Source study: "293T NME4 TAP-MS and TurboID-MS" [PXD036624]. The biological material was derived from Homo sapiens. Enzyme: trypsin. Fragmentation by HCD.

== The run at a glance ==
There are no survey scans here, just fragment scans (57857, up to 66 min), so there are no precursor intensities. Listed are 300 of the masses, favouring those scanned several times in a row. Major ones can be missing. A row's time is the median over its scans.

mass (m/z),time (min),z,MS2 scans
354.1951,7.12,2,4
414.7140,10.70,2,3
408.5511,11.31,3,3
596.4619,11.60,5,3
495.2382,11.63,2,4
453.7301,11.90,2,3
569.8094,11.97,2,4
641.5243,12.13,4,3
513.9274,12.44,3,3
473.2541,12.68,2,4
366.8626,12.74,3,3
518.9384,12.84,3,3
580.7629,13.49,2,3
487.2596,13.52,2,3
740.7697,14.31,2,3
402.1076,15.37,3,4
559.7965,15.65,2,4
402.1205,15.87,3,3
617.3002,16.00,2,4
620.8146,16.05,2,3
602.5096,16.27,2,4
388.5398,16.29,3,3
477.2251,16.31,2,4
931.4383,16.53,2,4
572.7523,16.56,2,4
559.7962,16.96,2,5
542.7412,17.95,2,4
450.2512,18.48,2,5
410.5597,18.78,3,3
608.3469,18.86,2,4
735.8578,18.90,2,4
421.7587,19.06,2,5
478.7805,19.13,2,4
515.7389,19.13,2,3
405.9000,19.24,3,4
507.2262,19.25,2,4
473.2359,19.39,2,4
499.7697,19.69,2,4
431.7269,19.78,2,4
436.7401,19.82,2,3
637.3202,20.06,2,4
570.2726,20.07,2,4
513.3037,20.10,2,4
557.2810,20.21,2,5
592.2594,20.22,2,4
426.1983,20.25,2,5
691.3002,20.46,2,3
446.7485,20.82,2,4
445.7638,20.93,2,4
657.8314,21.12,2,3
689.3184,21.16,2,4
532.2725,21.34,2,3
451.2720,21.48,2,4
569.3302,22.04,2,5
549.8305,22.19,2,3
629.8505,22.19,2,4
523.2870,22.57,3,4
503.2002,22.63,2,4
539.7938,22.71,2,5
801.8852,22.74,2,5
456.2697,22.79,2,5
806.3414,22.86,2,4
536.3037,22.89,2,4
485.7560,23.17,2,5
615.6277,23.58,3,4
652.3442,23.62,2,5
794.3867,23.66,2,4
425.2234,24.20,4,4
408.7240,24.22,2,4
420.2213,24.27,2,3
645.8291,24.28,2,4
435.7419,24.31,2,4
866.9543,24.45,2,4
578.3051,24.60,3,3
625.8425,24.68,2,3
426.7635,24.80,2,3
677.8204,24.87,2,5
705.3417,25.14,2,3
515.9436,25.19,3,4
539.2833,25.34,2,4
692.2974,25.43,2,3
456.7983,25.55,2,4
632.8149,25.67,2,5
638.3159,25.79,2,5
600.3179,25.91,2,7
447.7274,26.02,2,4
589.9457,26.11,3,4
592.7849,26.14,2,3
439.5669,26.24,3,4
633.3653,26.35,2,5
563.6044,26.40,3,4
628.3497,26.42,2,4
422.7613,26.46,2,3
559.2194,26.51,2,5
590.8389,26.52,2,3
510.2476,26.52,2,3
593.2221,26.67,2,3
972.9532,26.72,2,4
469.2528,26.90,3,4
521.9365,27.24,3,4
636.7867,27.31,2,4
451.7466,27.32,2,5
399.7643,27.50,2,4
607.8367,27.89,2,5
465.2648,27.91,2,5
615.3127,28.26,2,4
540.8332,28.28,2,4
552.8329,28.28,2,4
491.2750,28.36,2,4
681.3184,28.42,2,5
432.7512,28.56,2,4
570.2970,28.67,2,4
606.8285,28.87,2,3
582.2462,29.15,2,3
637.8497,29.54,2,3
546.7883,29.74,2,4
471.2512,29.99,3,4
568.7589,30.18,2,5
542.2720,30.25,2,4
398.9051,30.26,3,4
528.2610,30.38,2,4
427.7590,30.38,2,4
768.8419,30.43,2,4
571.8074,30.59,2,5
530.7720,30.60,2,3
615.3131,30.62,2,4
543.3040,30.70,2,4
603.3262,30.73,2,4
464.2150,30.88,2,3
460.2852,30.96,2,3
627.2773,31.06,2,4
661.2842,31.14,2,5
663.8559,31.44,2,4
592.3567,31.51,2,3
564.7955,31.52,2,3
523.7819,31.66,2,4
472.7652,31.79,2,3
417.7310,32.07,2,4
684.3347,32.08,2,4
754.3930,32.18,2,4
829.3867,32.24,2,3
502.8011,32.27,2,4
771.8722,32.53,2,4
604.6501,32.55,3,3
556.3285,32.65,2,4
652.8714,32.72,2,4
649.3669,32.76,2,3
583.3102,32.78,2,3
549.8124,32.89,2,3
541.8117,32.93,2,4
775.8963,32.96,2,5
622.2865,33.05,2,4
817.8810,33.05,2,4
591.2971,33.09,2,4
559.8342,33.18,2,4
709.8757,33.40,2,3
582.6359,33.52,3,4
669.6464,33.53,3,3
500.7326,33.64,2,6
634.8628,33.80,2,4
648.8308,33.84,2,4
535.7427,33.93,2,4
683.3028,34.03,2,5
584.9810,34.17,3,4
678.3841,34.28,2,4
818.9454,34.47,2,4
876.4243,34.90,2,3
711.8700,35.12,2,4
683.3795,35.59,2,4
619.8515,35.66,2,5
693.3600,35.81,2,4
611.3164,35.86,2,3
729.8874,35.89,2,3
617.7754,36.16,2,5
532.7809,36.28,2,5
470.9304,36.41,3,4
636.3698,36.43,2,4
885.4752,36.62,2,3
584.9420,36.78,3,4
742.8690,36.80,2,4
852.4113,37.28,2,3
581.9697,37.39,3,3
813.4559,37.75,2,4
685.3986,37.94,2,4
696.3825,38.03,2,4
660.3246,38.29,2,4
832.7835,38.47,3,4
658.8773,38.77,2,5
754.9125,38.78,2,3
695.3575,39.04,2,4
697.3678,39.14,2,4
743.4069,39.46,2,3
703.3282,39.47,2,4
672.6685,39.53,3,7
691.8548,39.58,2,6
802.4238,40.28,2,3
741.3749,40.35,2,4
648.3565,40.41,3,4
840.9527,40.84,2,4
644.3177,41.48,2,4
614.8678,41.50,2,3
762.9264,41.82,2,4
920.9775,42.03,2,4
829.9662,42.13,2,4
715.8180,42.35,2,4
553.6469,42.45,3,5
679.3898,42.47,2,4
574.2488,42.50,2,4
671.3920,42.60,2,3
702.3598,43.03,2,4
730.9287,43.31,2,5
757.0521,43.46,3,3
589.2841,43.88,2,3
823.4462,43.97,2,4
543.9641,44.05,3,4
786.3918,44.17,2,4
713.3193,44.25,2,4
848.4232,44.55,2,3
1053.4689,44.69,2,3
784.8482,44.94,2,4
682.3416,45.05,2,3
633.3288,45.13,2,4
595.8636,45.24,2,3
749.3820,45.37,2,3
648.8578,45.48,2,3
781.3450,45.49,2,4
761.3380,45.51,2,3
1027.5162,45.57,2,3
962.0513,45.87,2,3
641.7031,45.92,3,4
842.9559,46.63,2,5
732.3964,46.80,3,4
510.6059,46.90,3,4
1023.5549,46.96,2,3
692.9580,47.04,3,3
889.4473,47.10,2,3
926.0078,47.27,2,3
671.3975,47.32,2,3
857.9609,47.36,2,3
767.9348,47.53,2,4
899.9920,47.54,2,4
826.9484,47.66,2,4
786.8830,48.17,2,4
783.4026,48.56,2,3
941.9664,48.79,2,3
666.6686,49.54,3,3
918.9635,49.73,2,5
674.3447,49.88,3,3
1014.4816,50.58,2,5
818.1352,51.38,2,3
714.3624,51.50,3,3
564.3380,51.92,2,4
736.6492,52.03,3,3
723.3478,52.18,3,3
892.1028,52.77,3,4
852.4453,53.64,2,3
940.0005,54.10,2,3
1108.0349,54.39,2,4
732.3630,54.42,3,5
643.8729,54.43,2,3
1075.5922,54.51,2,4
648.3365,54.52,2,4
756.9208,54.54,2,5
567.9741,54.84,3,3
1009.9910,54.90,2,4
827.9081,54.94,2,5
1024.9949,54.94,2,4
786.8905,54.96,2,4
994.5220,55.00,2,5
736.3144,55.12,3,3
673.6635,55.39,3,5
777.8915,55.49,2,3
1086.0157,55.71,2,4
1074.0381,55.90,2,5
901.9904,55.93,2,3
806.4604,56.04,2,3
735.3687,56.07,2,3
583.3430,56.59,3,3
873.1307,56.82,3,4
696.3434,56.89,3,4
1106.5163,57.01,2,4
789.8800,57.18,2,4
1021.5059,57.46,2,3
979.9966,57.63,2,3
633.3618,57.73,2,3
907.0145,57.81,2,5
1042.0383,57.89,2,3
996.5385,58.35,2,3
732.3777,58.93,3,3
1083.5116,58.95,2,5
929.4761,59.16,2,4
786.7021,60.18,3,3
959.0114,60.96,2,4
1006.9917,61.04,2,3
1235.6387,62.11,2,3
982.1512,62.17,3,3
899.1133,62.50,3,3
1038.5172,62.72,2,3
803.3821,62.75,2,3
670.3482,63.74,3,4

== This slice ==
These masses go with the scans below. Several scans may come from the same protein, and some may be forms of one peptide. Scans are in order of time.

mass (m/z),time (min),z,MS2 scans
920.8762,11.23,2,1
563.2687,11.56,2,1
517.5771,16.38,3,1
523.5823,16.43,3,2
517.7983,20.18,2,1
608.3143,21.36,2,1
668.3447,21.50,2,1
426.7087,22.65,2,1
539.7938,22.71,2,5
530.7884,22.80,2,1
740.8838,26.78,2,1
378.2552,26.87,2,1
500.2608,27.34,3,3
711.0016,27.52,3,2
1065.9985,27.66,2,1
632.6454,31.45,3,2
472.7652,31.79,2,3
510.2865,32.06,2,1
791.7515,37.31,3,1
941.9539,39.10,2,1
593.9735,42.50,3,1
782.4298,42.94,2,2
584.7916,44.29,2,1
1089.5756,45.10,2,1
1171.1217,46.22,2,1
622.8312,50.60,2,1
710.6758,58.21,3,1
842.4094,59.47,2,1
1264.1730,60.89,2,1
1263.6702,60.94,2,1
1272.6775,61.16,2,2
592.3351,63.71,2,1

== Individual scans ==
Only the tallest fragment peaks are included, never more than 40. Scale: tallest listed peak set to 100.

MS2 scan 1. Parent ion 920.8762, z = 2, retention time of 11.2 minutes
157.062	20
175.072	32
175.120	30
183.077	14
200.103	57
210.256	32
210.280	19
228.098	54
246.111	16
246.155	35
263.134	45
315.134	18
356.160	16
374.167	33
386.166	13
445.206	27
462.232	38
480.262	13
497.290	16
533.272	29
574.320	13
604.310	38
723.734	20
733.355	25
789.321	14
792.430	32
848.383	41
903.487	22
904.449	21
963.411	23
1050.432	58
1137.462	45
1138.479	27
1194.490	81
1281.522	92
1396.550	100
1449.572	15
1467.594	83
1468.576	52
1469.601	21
ID: SSAQADSGSSDDEAASEAR [very high]
From: Interferon-related developmental regulator 2 (IFRD2, Q12894)
Ions assigned: y14 at 1396.55, y13 at 1281.52, y15 at 1467.59, y12 at 1194.49, y10 at 1050.43, internal AQ at 200.10, b3-H2O at 228.10, y11 at 1137.46, y8 at 848.38, y4 at 462.23, y6 at 604.31, y2 at 246.16, b4 at 374.17, b2 at 175.07, y1 at 175.12, y5 at 533.27, b5 at 445.21, y7 at 733.36, y9 at 963.41, b2-H2O at 157.06, internal QAD at 315.13, b4-H2O at 356.16, b3 at 246.11, y15-H2O at 1449.57, y16-H2O++ at 789.32, internal AQAD at 386.17

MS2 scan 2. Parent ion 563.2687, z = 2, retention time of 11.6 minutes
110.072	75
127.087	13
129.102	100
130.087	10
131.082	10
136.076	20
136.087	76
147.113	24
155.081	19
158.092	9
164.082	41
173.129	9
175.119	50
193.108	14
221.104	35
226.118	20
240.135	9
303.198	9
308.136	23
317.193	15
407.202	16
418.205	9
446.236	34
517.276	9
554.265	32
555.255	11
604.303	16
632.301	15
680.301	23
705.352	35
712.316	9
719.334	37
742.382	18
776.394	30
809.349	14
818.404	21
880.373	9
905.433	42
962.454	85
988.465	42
ID: [Delta:H(2)C(2)]-HGSVSADEAAR [moderate]
From: Ceroid-lipofuscinosis neuronal protein 6 (CLN6, Q9NWW5), if the peptide is right
Ions assigned: y10 at 962.45, a1 at 136.09, H immonium at 110.07, y1 at 175.12, y9 at 905.43, b1 at 164.08, y7 at 719.33, b2 at 221.10, y4 at 446.24, precursor-H2O++ at 554.27, b3 at 308.14, b7 at 680.30, y8 at 818.40, b4 at 407.20, y3 at 317.19, y6 at 632.30, a2 at 193.11, b8 at 809.35, b9 at 880.37, y1-NH3 at 158.09

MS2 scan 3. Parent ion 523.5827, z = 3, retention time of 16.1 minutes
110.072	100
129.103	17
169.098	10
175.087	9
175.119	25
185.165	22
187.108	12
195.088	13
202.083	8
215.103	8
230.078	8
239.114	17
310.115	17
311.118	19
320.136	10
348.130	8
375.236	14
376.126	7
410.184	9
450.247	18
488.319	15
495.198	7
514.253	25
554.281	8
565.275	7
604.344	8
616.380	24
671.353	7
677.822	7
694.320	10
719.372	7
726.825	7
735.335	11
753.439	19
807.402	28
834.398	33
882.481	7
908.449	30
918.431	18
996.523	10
ID: VDNDENEHQLSLR [very high]
From: Nucleophosmin (NPM1, P06748)
Ions assigned: H immonium at 110.07, y1 at 175.12, y5 at 616.38, y6 at 753.44, y4 at 488.32, y3 at 375.24, a2 at 187.11, y12++ at 735.34, y8 at 996.52, y9-H2O++ at 554.28, internal DN at 230.08, b2 at 215.10, internal DN-CO at 202.08, y11++ at 677.82, y12-NH3++ at 726.83, y7 at 882.48

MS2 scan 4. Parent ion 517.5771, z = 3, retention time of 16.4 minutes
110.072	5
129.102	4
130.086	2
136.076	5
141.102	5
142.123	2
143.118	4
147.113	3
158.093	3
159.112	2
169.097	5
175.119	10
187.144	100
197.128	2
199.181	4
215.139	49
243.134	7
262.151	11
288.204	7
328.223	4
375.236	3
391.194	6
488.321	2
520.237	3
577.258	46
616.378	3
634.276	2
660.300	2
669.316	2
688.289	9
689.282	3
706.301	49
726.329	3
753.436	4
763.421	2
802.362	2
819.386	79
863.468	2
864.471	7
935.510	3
ID: VDNDENE[Dehydrated]HQLSLR [very low]; VD[Dehydrated]NDENEHQLSLR [very low]; VDND[Dehydrated]ENEHQLSLR [very low]
Localization is not certain.
From: Nucleophosmin (NPM1, P06748), if the peptide is right
Ions assigned for the first candidate: y1 at 175.12, y2 at 288.20, y7 at 864.47, H immonium at 110.07, y6 at 753.44, y5 at 616.38, y1-NH3 at 158.09, y12++ at 726.33, y3 at 375.24, y4 at 488.32, y11-NH3++ at 660.30

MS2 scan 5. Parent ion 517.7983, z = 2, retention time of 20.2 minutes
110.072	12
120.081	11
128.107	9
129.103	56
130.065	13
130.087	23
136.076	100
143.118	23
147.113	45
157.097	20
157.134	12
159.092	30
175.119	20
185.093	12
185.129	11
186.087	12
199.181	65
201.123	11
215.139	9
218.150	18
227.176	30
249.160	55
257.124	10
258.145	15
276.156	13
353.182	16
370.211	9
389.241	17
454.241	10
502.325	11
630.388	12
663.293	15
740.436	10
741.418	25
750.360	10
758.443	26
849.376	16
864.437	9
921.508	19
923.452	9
ID: LYQQIIEK [very high]
From: Peptide chain release factor 1, mitochondrial (MTRF1, O75570)
Ions assigned: Y immonium at 136.08, internal II-CO at 199.18, y1-H2O at 129.10, a2 at 249.16, y1 at 147.11, internal II at 227.18, y6 at 758.44, y1-NH3 at 130.09, y7 at 921.51, y3 at 389.24, y2-H2O at 258.15, y2 at 276.16, y5 at 630.39, y4 at 502.33, internal QQ at 257.12, y6-H2O at 740.44, internal QQI at 370.21

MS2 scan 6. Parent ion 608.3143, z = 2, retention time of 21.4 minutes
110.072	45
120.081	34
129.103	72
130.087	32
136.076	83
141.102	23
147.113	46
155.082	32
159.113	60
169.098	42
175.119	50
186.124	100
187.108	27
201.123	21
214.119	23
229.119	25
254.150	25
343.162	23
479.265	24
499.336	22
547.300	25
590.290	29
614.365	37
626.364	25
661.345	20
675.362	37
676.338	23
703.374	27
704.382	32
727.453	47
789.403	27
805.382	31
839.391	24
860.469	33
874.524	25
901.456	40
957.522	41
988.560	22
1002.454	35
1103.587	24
ID: SVQPEPFFHK [high]
From: Serine/threonine-protein kinase Nek1 (NEK1, Q96PY6)
Ions assigned: y1-H2O at 129.10, a2 at 159.11, y1 at 147.11, H immonium at 110.07, b2-H2O at 169.10, y7 at 901.46, y5 at 675.36, F immonium at 120.08, y1-NH3 at 130.09, b2 at 187.11

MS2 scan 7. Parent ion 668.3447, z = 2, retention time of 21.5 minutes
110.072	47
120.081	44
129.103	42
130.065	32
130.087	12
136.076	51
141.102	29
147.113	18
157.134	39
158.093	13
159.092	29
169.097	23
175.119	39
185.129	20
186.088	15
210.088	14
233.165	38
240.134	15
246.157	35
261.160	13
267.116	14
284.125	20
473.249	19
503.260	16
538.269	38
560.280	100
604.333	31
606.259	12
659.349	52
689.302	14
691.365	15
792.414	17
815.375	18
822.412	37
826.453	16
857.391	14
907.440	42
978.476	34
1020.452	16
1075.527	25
ID: LFPADTSPSTATK [very high]
From: Zinc finger CCHC domain-containing protein 8 (ZCCHC8, Q6NZY4)
Ions assigned: F immonium at 120.08, y1-H2O at 129.10, y9 at 907.44, a2 at 233.17, y11++ at 538.27, y10 at 978.48, y6 at 604.33, y11 at 1075.53, internal PAD at 284.13, y1 at 147.11, y8 at 792.41, y7 at 691.37, b2 at 261.16, y1-NH3 at 130.09

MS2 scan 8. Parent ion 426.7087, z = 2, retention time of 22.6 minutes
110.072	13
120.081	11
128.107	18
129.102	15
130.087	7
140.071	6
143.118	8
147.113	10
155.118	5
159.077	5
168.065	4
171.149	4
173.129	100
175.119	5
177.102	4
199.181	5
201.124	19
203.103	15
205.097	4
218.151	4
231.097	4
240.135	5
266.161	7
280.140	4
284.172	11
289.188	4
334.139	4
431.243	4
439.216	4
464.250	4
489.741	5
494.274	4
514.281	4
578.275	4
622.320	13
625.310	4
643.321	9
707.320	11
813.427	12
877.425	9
ID: TEGFEAAK [very high]
From: T-complex protein 1 subunit zeta (CCT6A, P40227)
Ions assigned: y2-NH3 at 201.12, y1-H2O at 129.10, a2 at 203.10, y6 at 622.32, F immonium at 120.08, y1 at 147.11, y1-NH3 at 130.09, y3 at 289.19, internal EGF at 334.14, y2 at 218.15, b2 at 231.10

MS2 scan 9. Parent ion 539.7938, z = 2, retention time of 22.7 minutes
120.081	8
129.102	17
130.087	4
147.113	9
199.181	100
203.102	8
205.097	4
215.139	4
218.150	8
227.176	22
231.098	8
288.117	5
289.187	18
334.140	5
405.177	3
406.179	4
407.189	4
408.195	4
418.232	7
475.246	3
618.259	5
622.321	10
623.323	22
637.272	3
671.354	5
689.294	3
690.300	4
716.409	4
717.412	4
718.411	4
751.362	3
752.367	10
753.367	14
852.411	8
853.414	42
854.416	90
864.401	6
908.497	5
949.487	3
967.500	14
Relative to scan 8, the neutral mass is about 226.17 Da heavier. Recurring here: scan 8's y1, y2, y3 and y6.
ID: IITEGFEAAK [very high]
From: T-complex protein 1 subunit zeta (CCT6A, P40227)
Ions assigned: a2 at 199.18, b2 at 227.18, y3 at 289.19, y1-H2O at 129.10, y6 at 622.32, y1 at 147.11, y8 at 852.41, F immonium at 120.08, y2 at 218.15, y4 at 418.23, internal EGF at 334.14, internal TEG at 288.12, y1-NH3 at 130.09, internal GFEA at 405.18, y7 at 751.36

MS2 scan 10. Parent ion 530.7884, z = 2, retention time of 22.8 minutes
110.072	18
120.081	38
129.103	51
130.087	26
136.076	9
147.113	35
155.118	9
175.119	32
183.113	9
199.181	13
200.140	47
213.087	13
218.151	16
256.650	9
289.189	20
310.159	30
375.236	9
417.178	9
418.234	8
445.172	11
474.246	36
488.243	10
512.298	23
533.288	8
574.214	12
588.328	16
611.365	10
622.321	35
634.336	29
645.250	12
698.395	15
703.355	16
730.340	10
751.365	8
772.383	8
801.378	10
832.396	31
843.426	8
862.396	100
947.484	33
Compared with scan 9, this peptide measures about 18.01 Da lighter. The peaks in common include scan 9's y1, y2, y3, y4, y6 and y7.
ID: IIT[Dehydrated]EGFEAAK [high]
From: T-complex protein 1 subunit zeta (CCT6A, P40227)
Ions assigned: y1-H2O at 129.10, y2-H2O at 200.14, F immonium at 120.08, y9++ at 474.25, y1 at 147.11, y6 at 622.32, y9 at 947.48, y1-NH3 at 130.09, y3 at 289.19, y2 at 218.15, a2 at 199.18, internal T[Dehydrated]EGF at 417.18, y7 at 751.37, y4 at 418.23, b8 at 843.43, b7 at 772.38

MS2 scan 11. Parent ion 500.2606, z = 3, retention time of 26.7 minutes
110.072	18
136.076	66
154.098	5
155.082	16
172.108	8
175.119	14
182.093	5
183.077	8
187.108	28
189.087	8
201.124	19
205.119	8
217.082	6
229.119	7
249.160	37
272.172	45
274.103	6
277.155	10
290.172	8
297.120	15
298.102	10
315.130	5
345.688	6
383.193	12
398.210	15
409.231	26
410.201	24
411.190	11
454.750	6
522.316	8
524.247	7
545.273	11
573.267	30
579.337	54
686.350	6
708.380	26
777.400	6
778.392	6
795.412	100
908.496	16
ID: QADLYISEGLHPR [very high]
From: T-complex protein 1 subunit zeta (CCT6A, P40227) (or a close relative)
Ions assigned: y7 at 795.41, Y immonium at 136.08, y5 at 579.34, y2 at 272.17, internal LY-CO at 249.16, b5-H2O at 573.27, y6 at 708.38, y3 at 409.23, b4-H2O at 410.20, internal IS at 201.12, H immonium at 110.07, y8 at 908.50, y7++ at 398.21, b3-H2O at 297.12, y1 at 175.12, b4-NH3 at 411.19, internal LY at 277.16, b3-NH3 at 298.10, a2 at 172.11, y5++ at 290.17, b2-NH3 at 183.08, y3++ at 205.12, internal SE-CO at 189.09, y4 at 522.32, internal DL at 229.12, y7-NH3 at 778.39, internal SEG at 274.10, y7-H2O at 777.40, b6-H2O at 686.35, y8++ at 454.75, y6-H2O++ at 345.69, internal SE at 217.08, b3 at 315.13, b2-H2O at 182.09

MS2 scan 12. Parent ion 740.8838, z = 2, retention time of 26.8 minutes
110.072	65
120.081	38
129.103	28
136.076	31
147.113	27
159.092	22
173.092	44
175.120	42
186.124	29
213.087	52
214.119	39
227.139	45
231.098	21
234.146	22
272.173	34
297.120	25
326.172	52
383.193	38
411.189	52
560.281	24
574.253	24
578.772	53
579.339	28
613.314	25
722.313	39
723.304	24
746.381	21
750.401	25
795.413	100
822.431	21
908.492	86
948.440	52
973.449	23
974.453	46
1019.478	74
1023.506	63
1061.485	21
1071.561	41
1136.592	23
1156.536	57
Compared with scan 11, the neutral mass is about 18.01 Da lighter. The peaks in common include scan 11's y1, y2, y5, y7 and y8. Shifted by that mass: scan 11's b3 to 297.12.
ID: QAD[Dehydrated]LYISEGLHPR [high]
From: T-complex protein 1 subunit zeta (CCT6A, P40227) (or a close relative)
Ions assigned: y7 at 795.41, y8 at 908.49, H immonium at 110.07, y1 at 175.12, y9 at 1071.56, y2 at 272.17, Y immonium at 136.08, y5 at 579.34, b3 at 297.12

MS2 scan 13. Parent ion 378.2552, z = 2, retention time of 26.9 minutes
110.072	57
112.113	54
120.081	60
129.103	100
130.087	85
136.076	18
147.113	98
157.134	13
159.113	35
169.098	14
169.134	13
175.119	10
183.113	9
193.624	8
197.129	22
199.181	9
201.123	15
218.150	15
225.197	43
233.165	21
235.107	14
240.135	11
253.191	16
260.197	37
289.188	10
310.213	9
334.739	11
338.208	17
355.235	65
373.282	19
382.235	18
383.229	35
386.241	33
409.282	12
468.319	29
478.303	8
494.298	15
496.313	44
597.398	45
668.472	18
ID: SVT[Dehydrated]LLIK [low]; S[Dehydrated]VTLLIK [very low]
Localization is not certain.
From: T-complex protein 1 subunit zeta (CCT6A, P40227), if the peptide is right
Ions assigned for the first candidate: y1-H2O at 129.10, y1 at 147.11, y1-NH3 at 130.09, a4 at 355.24, b5 at 496.31, y2 at 260.20, a2 at 159.11, b4 at 383.23, a5 at 468.32, y3 at 373.28, y6 at 668.47, b2-H2O at 169.10, internal VT[Dehydrated]LL at 409.28, y6++ at 334.74, internal T[Dehydrated]LL at 310.21, b5-H2O at 478.30

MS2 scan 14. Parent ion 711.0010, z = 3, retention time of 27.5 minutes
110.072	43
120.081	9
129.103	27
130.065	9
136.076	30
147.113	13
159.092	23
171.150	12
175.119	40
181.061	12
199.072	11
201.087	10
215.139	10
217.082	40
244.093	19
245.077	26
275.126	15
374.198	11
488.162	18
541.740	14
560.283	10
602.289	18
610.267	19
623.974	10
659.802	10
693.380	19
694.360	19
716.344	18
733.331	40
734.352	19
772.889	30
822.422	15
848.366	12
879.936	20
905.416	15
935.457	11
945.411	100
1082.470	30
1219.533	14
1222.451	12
ID: DEQDVLLVHHPDMPENSR [very high]
From: GTPase Era, mitochondrial (ERAL1, O75616)
Ions assigned: y8 at 945.41, H immonium at 110.07, a2 at 217.08, y6 at 733.33, y1 at 175.12, y9 at 1082.47, y13++ at 772.89, b2 at 245.08, y15++ at 879.94, internal QD at 244.09, y10++ at 610.27, b4 at 488.16, y5 at 602.29, y12++ at 716.34, internal HH at 275.13, y14++ at 822.42, y9++ at 541.74, y10 at 1219.53, y7 at 848.37, y16-NH3++ at 935.46, y11++ at 659.80

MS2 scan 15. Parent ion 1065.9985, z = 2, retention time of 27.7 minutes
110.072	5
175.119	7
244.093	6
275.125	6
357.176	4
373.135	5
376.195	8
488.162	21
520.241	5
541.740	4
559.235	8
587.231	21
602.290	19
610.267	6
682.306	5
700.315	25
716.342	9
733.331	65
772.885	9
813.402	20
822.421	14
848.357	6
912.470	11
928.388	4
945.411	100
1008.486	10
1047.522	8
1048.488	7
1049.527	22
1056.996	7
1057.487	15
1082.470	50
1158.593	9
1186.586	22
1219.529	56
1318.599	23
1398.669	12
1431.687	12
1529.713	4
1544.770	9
Same neutral mass as scan 14, in a different charge state and at about the same time. The peaks in common include that scan's y8, y9, y9++, y10, y10++, y12++, y13++ and y14++.
ID: DEQDVLLVHHPDMPENSR [very high]
From: GTPase Era, mitochondrial (ERAL1, O75616)
Ions assigned: y8 at 945.41, y6 at 733.33, y10 at 1219.53, y9 at 1082.47, b6 at 700.32, y11 at 1318.60, b9 at 1049.53, b10 at 1186.59, b5 at 587.23, b4 at 488.16, b7 at 813.40, y5 at 602.29, precursor-NH3++ at 1057.49, y14++ at 822.42, y12 at 1431.69, b12 at 1398.67, b8 at 912.47, y17++ at 1008.49, a10 at 1158.59, y13++ at 772.89, y13 at 1544.77, y12++ at 716.34, y3 at 376.20, a5 at 559.24, precursor-H2O++ at 1057.00, y1 at 175.12, internal HH at 275.13, y7 at 848.36, y10++ at 610.27, internal QD at 244.09, H immonium at 110.07, b3 at 373.14, b6-H2O at 682.31, y9++ at 541.74, b13 at 1529.71, y8-NH3 at 928.39

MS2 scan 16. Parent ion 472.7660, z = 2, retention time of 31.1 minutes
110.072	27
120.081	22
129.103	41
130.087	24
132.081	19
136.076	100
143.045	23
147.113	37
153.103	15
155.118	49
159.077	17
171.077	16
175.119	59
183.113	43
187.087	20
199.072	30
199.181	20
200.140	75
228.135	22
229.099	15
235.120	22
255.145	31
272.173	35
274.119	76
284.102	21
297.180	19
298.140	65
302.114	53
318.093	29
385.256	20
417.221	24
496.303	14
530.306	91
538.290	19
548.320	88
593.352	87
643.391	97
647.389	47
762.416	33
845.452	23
ID: [Delta:H(2)C(2)]-VGDVYIPR [low]
From: Serine/arginine-rich splicing factor 2 (SRSF2, Q01130) (or a close relative), if the peptide is right
Ions assigned: Y immonium at 136.08, y4-H2O at 530.31, y4 at 548.32, b3 at 298.14, y1 at 175.12, a2 at 155.12, y5 at 647.39, b2 at 183.11, y2 at 272.17, y6 at 762.42, y2-NH3 at 255.15, y3 at 385.26

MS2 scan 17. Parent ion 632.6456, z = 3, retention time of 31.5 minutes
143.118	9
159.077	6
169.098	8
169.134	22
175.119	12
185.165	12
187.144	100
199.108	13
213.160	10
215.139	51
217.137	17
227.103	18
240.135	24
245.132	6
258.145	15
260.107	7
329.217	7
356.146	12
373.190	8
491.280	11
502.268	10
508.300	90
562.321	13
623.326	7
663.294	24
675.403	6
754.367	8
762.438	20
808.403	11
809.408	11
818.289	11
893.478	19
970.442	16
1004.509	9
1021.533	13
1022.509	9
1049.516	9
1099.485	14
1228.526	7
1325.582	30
ID: TLVSAVPEESEMDPHVR [very high]
From: Dedicator of cytokinesis protein 7 (DOCK7, Q96N67)
Ions assigned: a2 at 187.14, y4 at 508.30, b2 at 215.14, y11 at 1325.58, y11++ at 663.29, internal VSA-H2O at 240.14, internal PE at 227.10, y8 at 970.44, internal VSA at 258.15, y9 at 1099.49, internal PE-CO at 199.11, internal LV-CO at 185.17, y1 at 175.12, internal PEE at 356.15, internal LV at 213.16, y6 at 754.37, y10 at 1228.53, y5 at 623.33, internal SA at 159.08

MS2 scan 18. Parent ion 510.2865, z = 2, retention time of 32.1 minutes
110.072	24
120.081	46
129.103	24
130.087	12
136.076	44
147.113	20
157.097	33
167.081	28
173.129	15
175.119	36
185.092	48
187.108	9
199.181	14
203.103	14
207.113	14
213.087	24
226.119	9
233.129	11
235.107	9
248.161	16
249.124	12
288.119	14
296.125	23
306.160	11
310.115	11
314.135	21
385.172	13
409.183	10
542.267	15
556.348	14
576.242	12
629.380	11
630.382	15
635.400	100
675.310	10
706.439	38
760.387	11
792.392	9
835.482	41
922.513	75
ID: PSEAPLLHR [very high]
From: Large ribosomal subunit protein uL24m (MRPL24, Q96A35)
Ions assigned: y5 at 635.40, y8 at 922.51, b2 at 185.09, y7 at 835.48, y6 at 706.44, y1 at 175.12, a2 at 157.10, b2-H2O at 167.08, H immonium at 110.07, b3-H2O at 296.13, b3 at 314.14, internal SEA at 288.12, b4 at 385.17

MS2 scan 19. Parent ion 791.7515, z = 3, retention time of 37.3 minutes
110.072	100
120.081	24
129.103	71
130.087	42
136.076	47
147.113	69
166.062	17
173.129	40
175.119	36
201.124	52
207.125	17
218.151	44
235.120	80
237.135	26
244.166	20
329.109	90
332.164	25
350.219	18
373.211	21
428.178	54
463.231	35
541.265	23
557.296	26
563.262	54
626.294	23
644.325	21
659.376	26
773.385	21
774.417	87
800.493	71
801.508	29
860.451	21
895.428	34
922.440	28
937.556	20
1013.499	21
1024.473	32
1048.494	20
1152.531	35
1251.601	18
ID: [Acetyl]-DGNVLLHEM[Oxidation]QIQHPTASLIAK [low]
From: T-complex protein 1 subunit zeta (CCT6A, P40227), if the peptide is right
Ions assigned: H immonium at 110.07, b3 at 329.11, internal HP at 235.12, y1-H2O at 129.10, y8 at 800.49, y1 at 147.11, b4 at 428.18, y2-NH3 at 201.12, y2 at 218.15, y1-NH3 at 130.09, b5 at 541.27, internal TASL at 373.21, b7-H2O at 773.39, y15++ at 860.45, b18-NH3++ at 1013.50, y9 at 937.56, internal HP-CO at 207.13

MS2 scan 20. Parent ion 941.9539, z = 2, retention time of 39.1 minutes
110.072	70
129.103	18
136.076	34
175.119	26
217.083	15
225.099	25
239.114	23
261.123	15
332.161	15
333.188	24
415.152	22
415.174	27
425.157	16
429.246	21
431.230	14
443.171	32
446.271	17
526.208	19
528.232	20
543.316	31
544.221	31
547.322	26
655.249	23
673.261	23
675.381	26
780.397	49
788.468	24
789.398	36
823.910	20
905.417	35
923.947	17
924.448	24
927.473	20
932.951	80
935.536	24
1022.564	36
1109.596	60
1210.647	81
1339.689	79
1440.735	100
ID: MSSHTETSSFLQTLTGR [very high]
From: Dedicator of cytokinesis protein 7 (DOCK7, Q96N67)
Ions assigned: y13 at 1440.74, y11 at 1210.65, precursor-H2O++ at 932.95, y12 at 1339.69, H immonium at 110.07, y10 at 1109.60, y14-H2O++ at 780.40, y9 at 1022.56, y14++ at 789.40, b4 at 443.17, b5 at 544.22, a4 at 415.17, y1 at 175.12, y6 at 675.38, y5 at 547.32, internal SH at 225.10, y8 at 935.54, y7 at 788.47, y3 at 333.19, internal HT at 239.11, b6-H2O at 655.25, b6 at 673.26, y4-NH3 at 429.25, y15-H2O++ at 823.91, b5-H2O at 526.21, y4 at 446.27, b4-H2O at 425.16

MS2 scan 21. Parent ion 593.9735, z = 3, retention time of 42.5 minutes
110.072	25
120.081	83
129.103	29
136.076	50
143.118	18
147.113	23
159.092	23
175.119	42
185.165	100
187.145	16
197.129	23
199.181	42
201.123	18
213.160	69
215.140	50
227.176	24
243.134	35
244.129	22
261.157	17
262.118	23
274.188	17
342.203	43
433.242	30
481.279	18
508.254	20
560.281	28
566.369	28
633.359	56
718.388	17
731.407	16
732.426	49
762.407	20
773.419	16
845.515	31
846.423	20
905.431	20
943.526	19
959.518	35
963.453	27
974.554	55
ID: [Acetyl]-HGGTIPIVPTAEFQDR [low]
From: Glutamate dehydrogenase 1, mitochondrial (GLUD1, P00367), if the peptide is right
Ions assigned: F immonium at 120.08, y1 at 175.12, y8 at 963.45, H immonium at 110.07, b5 at 508.25, b7 at 718.39

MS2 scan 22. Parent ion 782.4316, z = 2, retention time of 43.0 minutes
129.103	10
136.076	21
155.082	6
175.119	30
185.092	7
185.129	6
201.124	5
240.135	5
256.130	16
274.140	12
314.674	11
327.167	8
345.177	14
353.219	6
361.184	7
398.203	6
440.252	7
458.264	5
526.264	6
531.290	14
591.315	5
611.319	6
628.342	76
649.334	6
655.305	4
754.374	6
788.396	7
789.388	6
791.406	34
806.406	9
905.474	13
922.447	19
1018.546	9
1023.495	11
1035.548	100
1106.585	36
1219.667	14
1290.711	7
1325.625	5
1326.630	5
ID: SSVALAPALVETYSR [high]
From: Mediator of RNA polymerase II transcription subunit 23 (MED23, Q9ULK4)
Ions assigned: y9 at 1035.55, y10 at 1106.59, y1 at 175.12, Y immonium at 136.08, b3-H2O at 256.13, b4 at 345.18, y11 at 1219.67, b3 at 274.14, b4-H2O at 327.17, y12 at 1290.71, b5-H2O at 440.25, internal AL at 185.13, y6 at 754.37, y4 at 526.26, internal ALAP at 353.22, internal APA at 240.14, b5 at 458.26, y5 at 655.31

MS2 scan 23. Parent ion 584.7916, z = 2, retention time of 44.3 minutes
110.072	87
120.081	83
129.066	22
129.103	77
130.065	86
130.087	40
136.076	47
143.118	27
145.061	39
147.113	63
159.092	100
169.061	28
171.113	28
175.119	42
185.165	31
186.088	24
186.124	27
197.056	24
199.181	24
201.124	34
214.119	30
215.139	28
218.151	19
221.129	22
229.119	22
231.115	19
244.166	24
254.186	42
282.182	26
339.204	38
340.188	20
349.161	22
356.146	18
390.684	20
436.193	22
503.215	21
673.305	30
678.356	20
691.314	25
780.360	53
ID: QFLPEEFMK [high]
From: Protein DENND6A (DENND6A, Q8IWF6)
Ions assigned: F immonium at 120.08, y1-H2O at 129.10, y1 at 147.11, y6 at 780.36, y1-NH3 at 130.09, y6++ at 390.68

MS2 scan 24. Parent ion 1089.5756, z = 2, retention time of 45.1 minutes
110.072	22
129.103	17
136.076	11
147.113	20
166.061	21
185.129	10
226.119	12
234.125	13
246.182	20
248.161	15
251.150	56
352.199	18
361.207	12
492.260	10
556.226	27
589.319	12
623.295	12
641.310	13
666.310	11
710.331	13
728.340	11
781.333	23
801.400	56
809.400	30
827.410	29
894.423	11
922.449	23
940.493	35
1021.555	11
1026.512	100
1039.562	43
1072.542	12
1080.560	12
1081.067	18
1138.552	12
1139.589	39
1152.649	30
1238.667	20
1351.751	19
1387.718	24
ID: IHTGTMSVIVLPQPDEVDVK [very high]
From: Peptide chain release factor 1, mitochondrial (MTRF1, O75570)
Ions assigned: y9 at 1026.51, b2 at 251.15, y7 at 801.40, b10 at 1039.56, y10 at 1139.59, b9 at 940.49, b11 at 1152.65, b8-H2O at 809.40, b8 at 827.41, internal PDEVD at 556.23, H immonium at 110.07, y1 at 147.11, y2 at 246.18, y11 at 1238.67, y12 at 1351.75, precursor-NH3++ at 1081.07, b3 at 352.20, y1-H2O at 129.10, b6 at 641.31, b7-H2O at 710.33, y5 at 589.32, internal PQ at 226.12, b6-H2O at 623.30, y3 at 361.21, b7 at 728.34, b10-H2O at 1021.56, internal PQPDEV at 666.31, b5-H2O at 492.26

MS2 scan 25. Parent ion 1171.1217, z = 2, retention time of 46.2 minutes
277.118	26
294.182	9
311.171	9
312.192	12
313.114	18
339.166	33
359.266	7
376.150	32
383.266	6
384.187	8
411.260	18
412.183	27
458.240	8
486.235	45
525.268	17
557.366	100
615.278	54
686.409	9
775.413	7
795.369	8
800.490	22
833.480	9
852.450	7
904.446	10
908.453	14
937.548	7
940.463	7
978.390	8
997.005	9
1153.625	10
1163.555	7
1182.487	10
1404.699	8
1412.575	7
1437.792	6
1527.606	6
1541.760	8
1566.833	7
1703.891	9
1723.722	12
ID: [Delta:H(2)C(2)]-DGNVLLHEMQIQHPTASLIAK [very low]
From: T-complex protein 1 subunit zeta (CCT6A, P40227), if the peptide is right
Ions assigned: b4 at 412.18, y8 at 800.49, b3 at 313.11, b5 at 525.27, b8 at 904.45, y7-NH3 at 686.41, y15 at 1703.89, b18-H2O++ at 997.01, b13 at 1541.76, a4 at 384.19, b12 at 1404.70, y9 at 937.55, b7 at 775.41, b10 at 1163.56, y15++ at 852.45, b17-H2O++ at 940.46, y14 at 1566.83, y13 at 1437.79

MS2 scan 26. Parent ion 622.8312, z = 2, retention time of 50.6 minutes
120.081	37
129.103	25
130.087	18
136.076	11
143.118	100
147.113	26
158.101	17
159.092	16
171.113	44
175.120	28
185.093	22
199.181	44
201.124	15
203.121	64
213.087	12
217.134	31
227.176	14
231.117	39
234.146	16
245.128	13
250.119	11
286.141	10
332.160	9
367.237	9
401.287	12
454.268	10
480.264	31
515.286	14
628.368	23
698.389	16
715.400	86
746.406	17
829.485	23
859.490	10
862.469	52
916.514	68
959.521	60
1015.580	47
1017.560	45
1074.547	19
ID: GIDPFSLD[Dehydrated]ALSK [high]
From: T-complex protein 1 subunit zeta (CCT6A, P40227)
Ions assigned: a2 at 143.12, y7 at 715.40, y9 at 959.52, y8 at 862.47, b2 at 171.11, F immonium at 120.08, internal PF-CO at 217.13, y9++ at 480.26, y1 at 147.11, y1-H2O at 129.10, y6 at 628.37, internal DP-CO at 185.09, y10 at 1074.55, y1-NH3 at 130.09, y2 at 234.15, internal SL at 201.12, y5 at 515.29, internal PF at 245.13, internal DP at 213.09, b3 at 286.14, internal PFS at 332.16

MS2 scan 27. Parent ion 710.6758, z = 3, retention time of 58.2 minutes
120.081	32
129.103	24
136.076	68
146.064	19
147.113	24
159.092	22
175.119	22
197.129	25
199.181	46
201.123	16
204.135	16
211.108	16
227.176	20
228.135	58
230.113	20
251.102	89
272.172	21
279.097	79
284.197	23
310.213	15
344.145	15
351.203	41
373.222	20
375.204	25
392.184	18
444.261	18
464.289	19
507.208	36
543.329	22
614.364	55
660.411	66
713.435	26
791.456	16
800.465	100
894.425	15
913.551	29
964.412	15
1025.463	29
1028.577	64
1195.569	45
ID: VQFMYGEDPSNAMPVIFGK [high]
From: Dedicator of cytokinesis protein 7 (DOCK7, Q96N67)
Ions assigned: Y immonium at 136.08, y6 at 660.41, b2 at 228.14, y3 at 351.20, F immonium at 120.08, b3 at 375.20, y1 at 147.11, y1-H2O at 129.10, y4 at 464.29, y7 at 791.46, y2 at 204.14, b2-NH3 at 211.11, internal PVI at 310.21
Probably co-isolated: DYIDISVAVATPR [z=2] - y1 at 175.12, y2 at 272.17, b2 at 279.10, y3 at 373.22, b3 at 392.18, y4 at 444.26, b4 at 507.21, y5 at 543.33, y6 at 614.36, y7 at 713.44, y8 at 800.47, y9 at 913.55, y10 at 1028.58

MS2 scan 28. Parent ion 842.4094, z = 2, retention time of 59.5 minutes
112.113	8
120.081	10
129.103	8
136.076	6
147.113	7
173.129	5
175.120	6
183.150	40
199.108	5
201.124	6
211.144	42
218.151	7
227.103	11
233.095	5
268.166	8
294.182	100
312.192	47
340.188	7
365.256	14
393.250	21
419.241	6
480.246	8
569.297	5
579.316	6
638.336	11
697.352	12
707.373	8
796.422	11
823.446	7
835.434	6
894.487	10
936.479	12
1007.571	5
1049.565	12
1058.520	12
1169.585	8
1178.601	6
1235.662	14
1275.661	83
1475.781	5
ID: MTTDPMLAYLQPFR [high]
From: Serine-protein kinase ATM (ATM, Q13315)
Ions assigned: y10 at 1235.66, F immonium at 120.08, y7 at 894.49, y6 at 823.45, Y immonium at 136.08, y1 at 175.12, y3 at 419.24, y8 at 1007.57, b2 at 233.10

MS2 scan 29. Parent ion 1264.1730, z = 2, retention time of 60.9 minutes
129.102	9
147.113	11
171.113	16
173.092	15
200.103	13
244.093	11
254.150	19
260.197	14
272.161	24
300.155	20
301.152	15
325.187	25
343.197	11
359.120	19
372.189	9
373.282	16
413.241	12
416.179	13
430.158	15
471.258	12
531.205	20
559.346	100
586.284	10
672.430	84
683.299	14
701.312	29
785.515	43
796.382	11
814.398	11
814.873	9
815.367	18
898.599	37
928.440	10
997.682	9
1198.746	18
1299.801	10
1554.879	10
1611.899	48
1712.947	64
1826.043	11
ID: unknown

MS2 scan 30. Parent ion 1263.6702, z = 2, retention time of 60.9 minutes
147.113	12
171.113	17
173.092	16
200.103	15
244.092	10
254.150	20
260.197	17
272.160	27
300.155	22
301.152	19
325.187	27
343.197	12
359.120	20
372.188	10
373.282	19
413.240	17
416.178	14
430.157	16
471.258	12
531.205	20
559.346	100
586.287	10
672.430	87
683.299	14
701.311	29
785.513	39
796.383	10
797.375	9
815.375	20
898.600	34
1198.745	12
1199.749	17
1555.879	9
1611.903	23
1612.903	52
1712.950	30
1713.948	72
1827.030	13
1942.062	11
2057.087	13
ID: VATAQDDITGD[Dehydrated]GTTSNVLIIGELLK [low]; VATAQDDITGDGT[Dehydrated]TSNVLIIGELLK [very low]; VATAQDDITGDGTT[Dehydrated]SNVLIIGELLK [very low]
Localization is not certain.
From: T-complex protein 1 subunit zeta (CCT6A, P40227)
Ions assigned for the first candidate: y5 at 559.35, y6 at 672.43, y7 at 785.51, y8 at 898.60, y17 at 1712.95, b7 at 701.31, b3 at 272.16, b4-H2O at 325.19, y16 at 1611.90, internal IGE at 300.16, internal QDD at 359.12, b3-H2O at 254.15, internal TAQ at 301.15, y3 at 373.28, b2 at 171.11, y2 at 260.20, y11 M+1 at 1199.75, internal IIGE at 413.24, internal AQDD at 430.16, internal AT at 173.09, internal AQ at 200.10, internal TAQD at 416.18, b7-H2O at 683.30, b5 at 471.26, y1 at 147.11, b4 at 343.20, y11 at 1198.75, internal QD at 244.09, b8-H2O at 796.38, b6 at 586.29, internal ATAQ at 372.19, b8-NH3 at 797.38

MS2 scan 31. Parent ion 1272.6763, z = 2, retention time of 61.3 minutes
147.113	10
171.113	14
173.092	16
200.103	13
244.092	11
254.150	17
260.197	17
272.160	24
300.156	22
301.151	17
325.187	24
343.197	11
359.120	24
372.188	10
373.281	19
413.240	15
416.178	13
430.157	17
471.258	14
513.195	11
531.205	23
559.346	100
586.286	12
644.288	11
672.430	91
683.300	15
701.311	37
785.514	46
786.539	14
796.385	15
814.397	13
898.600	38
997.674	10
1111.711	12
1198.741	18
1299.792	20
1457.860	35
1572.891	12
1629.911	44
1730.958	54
ID: VATAQDDITGDGTTSNVLIIGELLK [very high]
From: T-complex protein 1 subunit zeta (CCT6A, P40227)
Ions assigned: y5 at 559.35, y6 at 672.43, y17 at 1730.96, y7 at 785.51, y16 at 1629.91, y8 at 898.60, b7 at 701.31, y14 at 1457.86, b3 at 272.16, internal QDD at 359.12, b4-H2O at 325.19, internal IGE at 300.16, y12 at 1299.79, y3 at 373.28, y11 at 1198.74, b3-H2O at 254.15, y2 at 260.20, internal TAQ at 301.15, internal AQDD at 430.16, internal AT at 173.09, internal IIGE at 413.24, b7-H2O at 683.30, b8-H2O at 796.39, b2 at 171.11, b5 at 471.26, internal AQ at 200.10, b8 at 814.40, internal TAQD at 416.18, y15 at 1572.89, b6 at 586.29, y10 at 1111.71, b4 at 343.20, internal QD at 244.09, internal ATAQ at 372.19, y1 at 147.11, y9 at 997.67

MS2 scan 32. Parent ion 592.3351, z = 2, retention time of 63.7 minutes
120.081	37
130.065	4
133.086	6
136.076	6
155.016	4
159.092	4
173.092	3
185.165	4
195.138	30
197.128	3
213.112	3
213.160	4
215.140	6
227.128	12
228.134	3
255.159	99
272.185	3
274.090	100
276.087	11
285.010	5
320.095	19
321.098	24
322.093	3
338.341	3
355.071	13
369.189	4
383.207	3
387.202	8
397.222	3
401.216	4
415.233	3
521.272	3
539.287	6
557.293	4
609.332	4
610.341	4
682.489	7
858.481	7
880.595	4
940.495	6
ID: no peptide assigned

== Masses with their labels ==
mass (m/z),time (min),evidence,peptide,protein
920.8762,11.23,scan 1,SSAQADSGSSDDEAASEAR,IFRD2
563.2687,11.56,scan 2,[Delta:H(2)C(2)]-HGSVSADEAAR (uncertain),"CLN6, if the peptide is right"
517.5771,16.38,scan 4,VDNDENE[Dehydrated]HQLSLR (only a guess),"NPM1, if the peptide is right"
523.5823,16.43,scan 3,VDNDENEHQLSLR,NPM1
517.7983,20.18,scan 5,LYQQIIEK,MTRF1
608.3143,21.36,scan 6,SVQPEPFFHK,NEK1
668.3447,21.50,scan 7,LFPADTSPSTATK,ZCCHC8
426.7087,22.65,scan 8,TEGFEAAK,CCT6A
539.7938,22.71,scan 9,IITEGFEAAK,CCT6A
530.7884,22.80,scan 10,IIT[Dehydrated]EGFEAAK,CCT6A
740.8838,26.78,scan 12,QAD[Dehydrated]LYISEGLHPR,CCT6A (or a close relative)
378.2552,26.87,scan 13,SVT[Dehydrated]LLIK (uncertain),"CCT6A, if the peptide is right"
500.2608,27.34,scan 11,QADLYISEGLHPR,CCT6A (or a close relative)
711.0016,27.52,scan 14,DEQDVLLVHHPDMPENSR,ERAL1
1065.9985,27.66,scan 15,DEQDVLLVHHPDMPENSR,ERAL1
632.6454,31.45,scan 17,TLVSAVPEESEMDPHVR,DOCK7
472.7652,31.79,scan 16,[Delta:H(2)C(2)]-VGDVYIPR (uncertain),"SRSF2 (or a close relative), if the peptide is right"
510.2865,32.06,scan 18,PSEAPLLHR,MRPL24
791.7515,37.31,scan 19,[Acetyl]-DGNVLLHEM[Oxidation]QIQHPTASLIAK (only a guess),"CCT6A, if the peptide is right"
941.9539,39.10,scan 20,MSSHTETSSFLQTLTGR,DOCK7
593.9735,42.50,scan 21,[Acetyl]-HGGTIPIVPTAEFQDR (only a guess),"GLUD1, if the peptide is right"
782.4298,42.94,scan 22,SSVALAPALVETYSR,MED23
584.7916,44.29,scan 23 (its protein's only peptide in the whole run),QFLPEEFMK,DENND6A (rests on one peptide)
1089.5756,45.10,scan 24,IHTGTMSVIVLPQPDEVDVK,MTRF1
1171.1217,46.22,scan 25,[Delta:H(2)C(2)]-DGNVLLHEMQIQHPTASLIAK (only a guess),"CCT6A, if the peptide is right"
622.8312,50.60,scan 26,GIDPFSLD[Dehydrated]ALSK,CCT6A
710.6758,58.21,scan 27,VQFMYGEDPSNAMPVIFGK,DOCK7
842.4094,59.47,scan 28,MTTDPMLAYLQPFR,ATM
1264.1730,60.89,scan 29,unknown,-
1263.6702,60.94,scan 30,VATAQDDITGD[Dehydrated]GTTSNVLIIGELLK (site uncertain),CCT6A
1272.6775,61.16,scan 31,VATAQDDITGDGTTSNVLIIGELLK,CCT6A
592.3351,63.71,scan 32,unknown,-

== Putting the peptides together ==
- Scans 5 and 24: 2 peptides of Peptide chain release factor 1, mitochondrial (MTRF1, O75570). These scans cover residues 275-294 and 356-363 of its 445 residues.
- Scans 8, 9, 10, 11, 12, 26, 30 and 31: 5 peptides of T-complex protein 1 subunit zeta (CCT6A, P40227). These scans cover residues 80-127 and 296-307 of its 531 residues. 1 of the peptides could also come from a close relative. Scans 13, 19 and 25 may belong here too.
- Scans 17, 20 and 27: 3 peptides of Dedicator of cytokinesis protein 7 (DOCK7, Q96N67). These scans cover residues 98-114, 587-605 and 962-978 of its 2140 residues.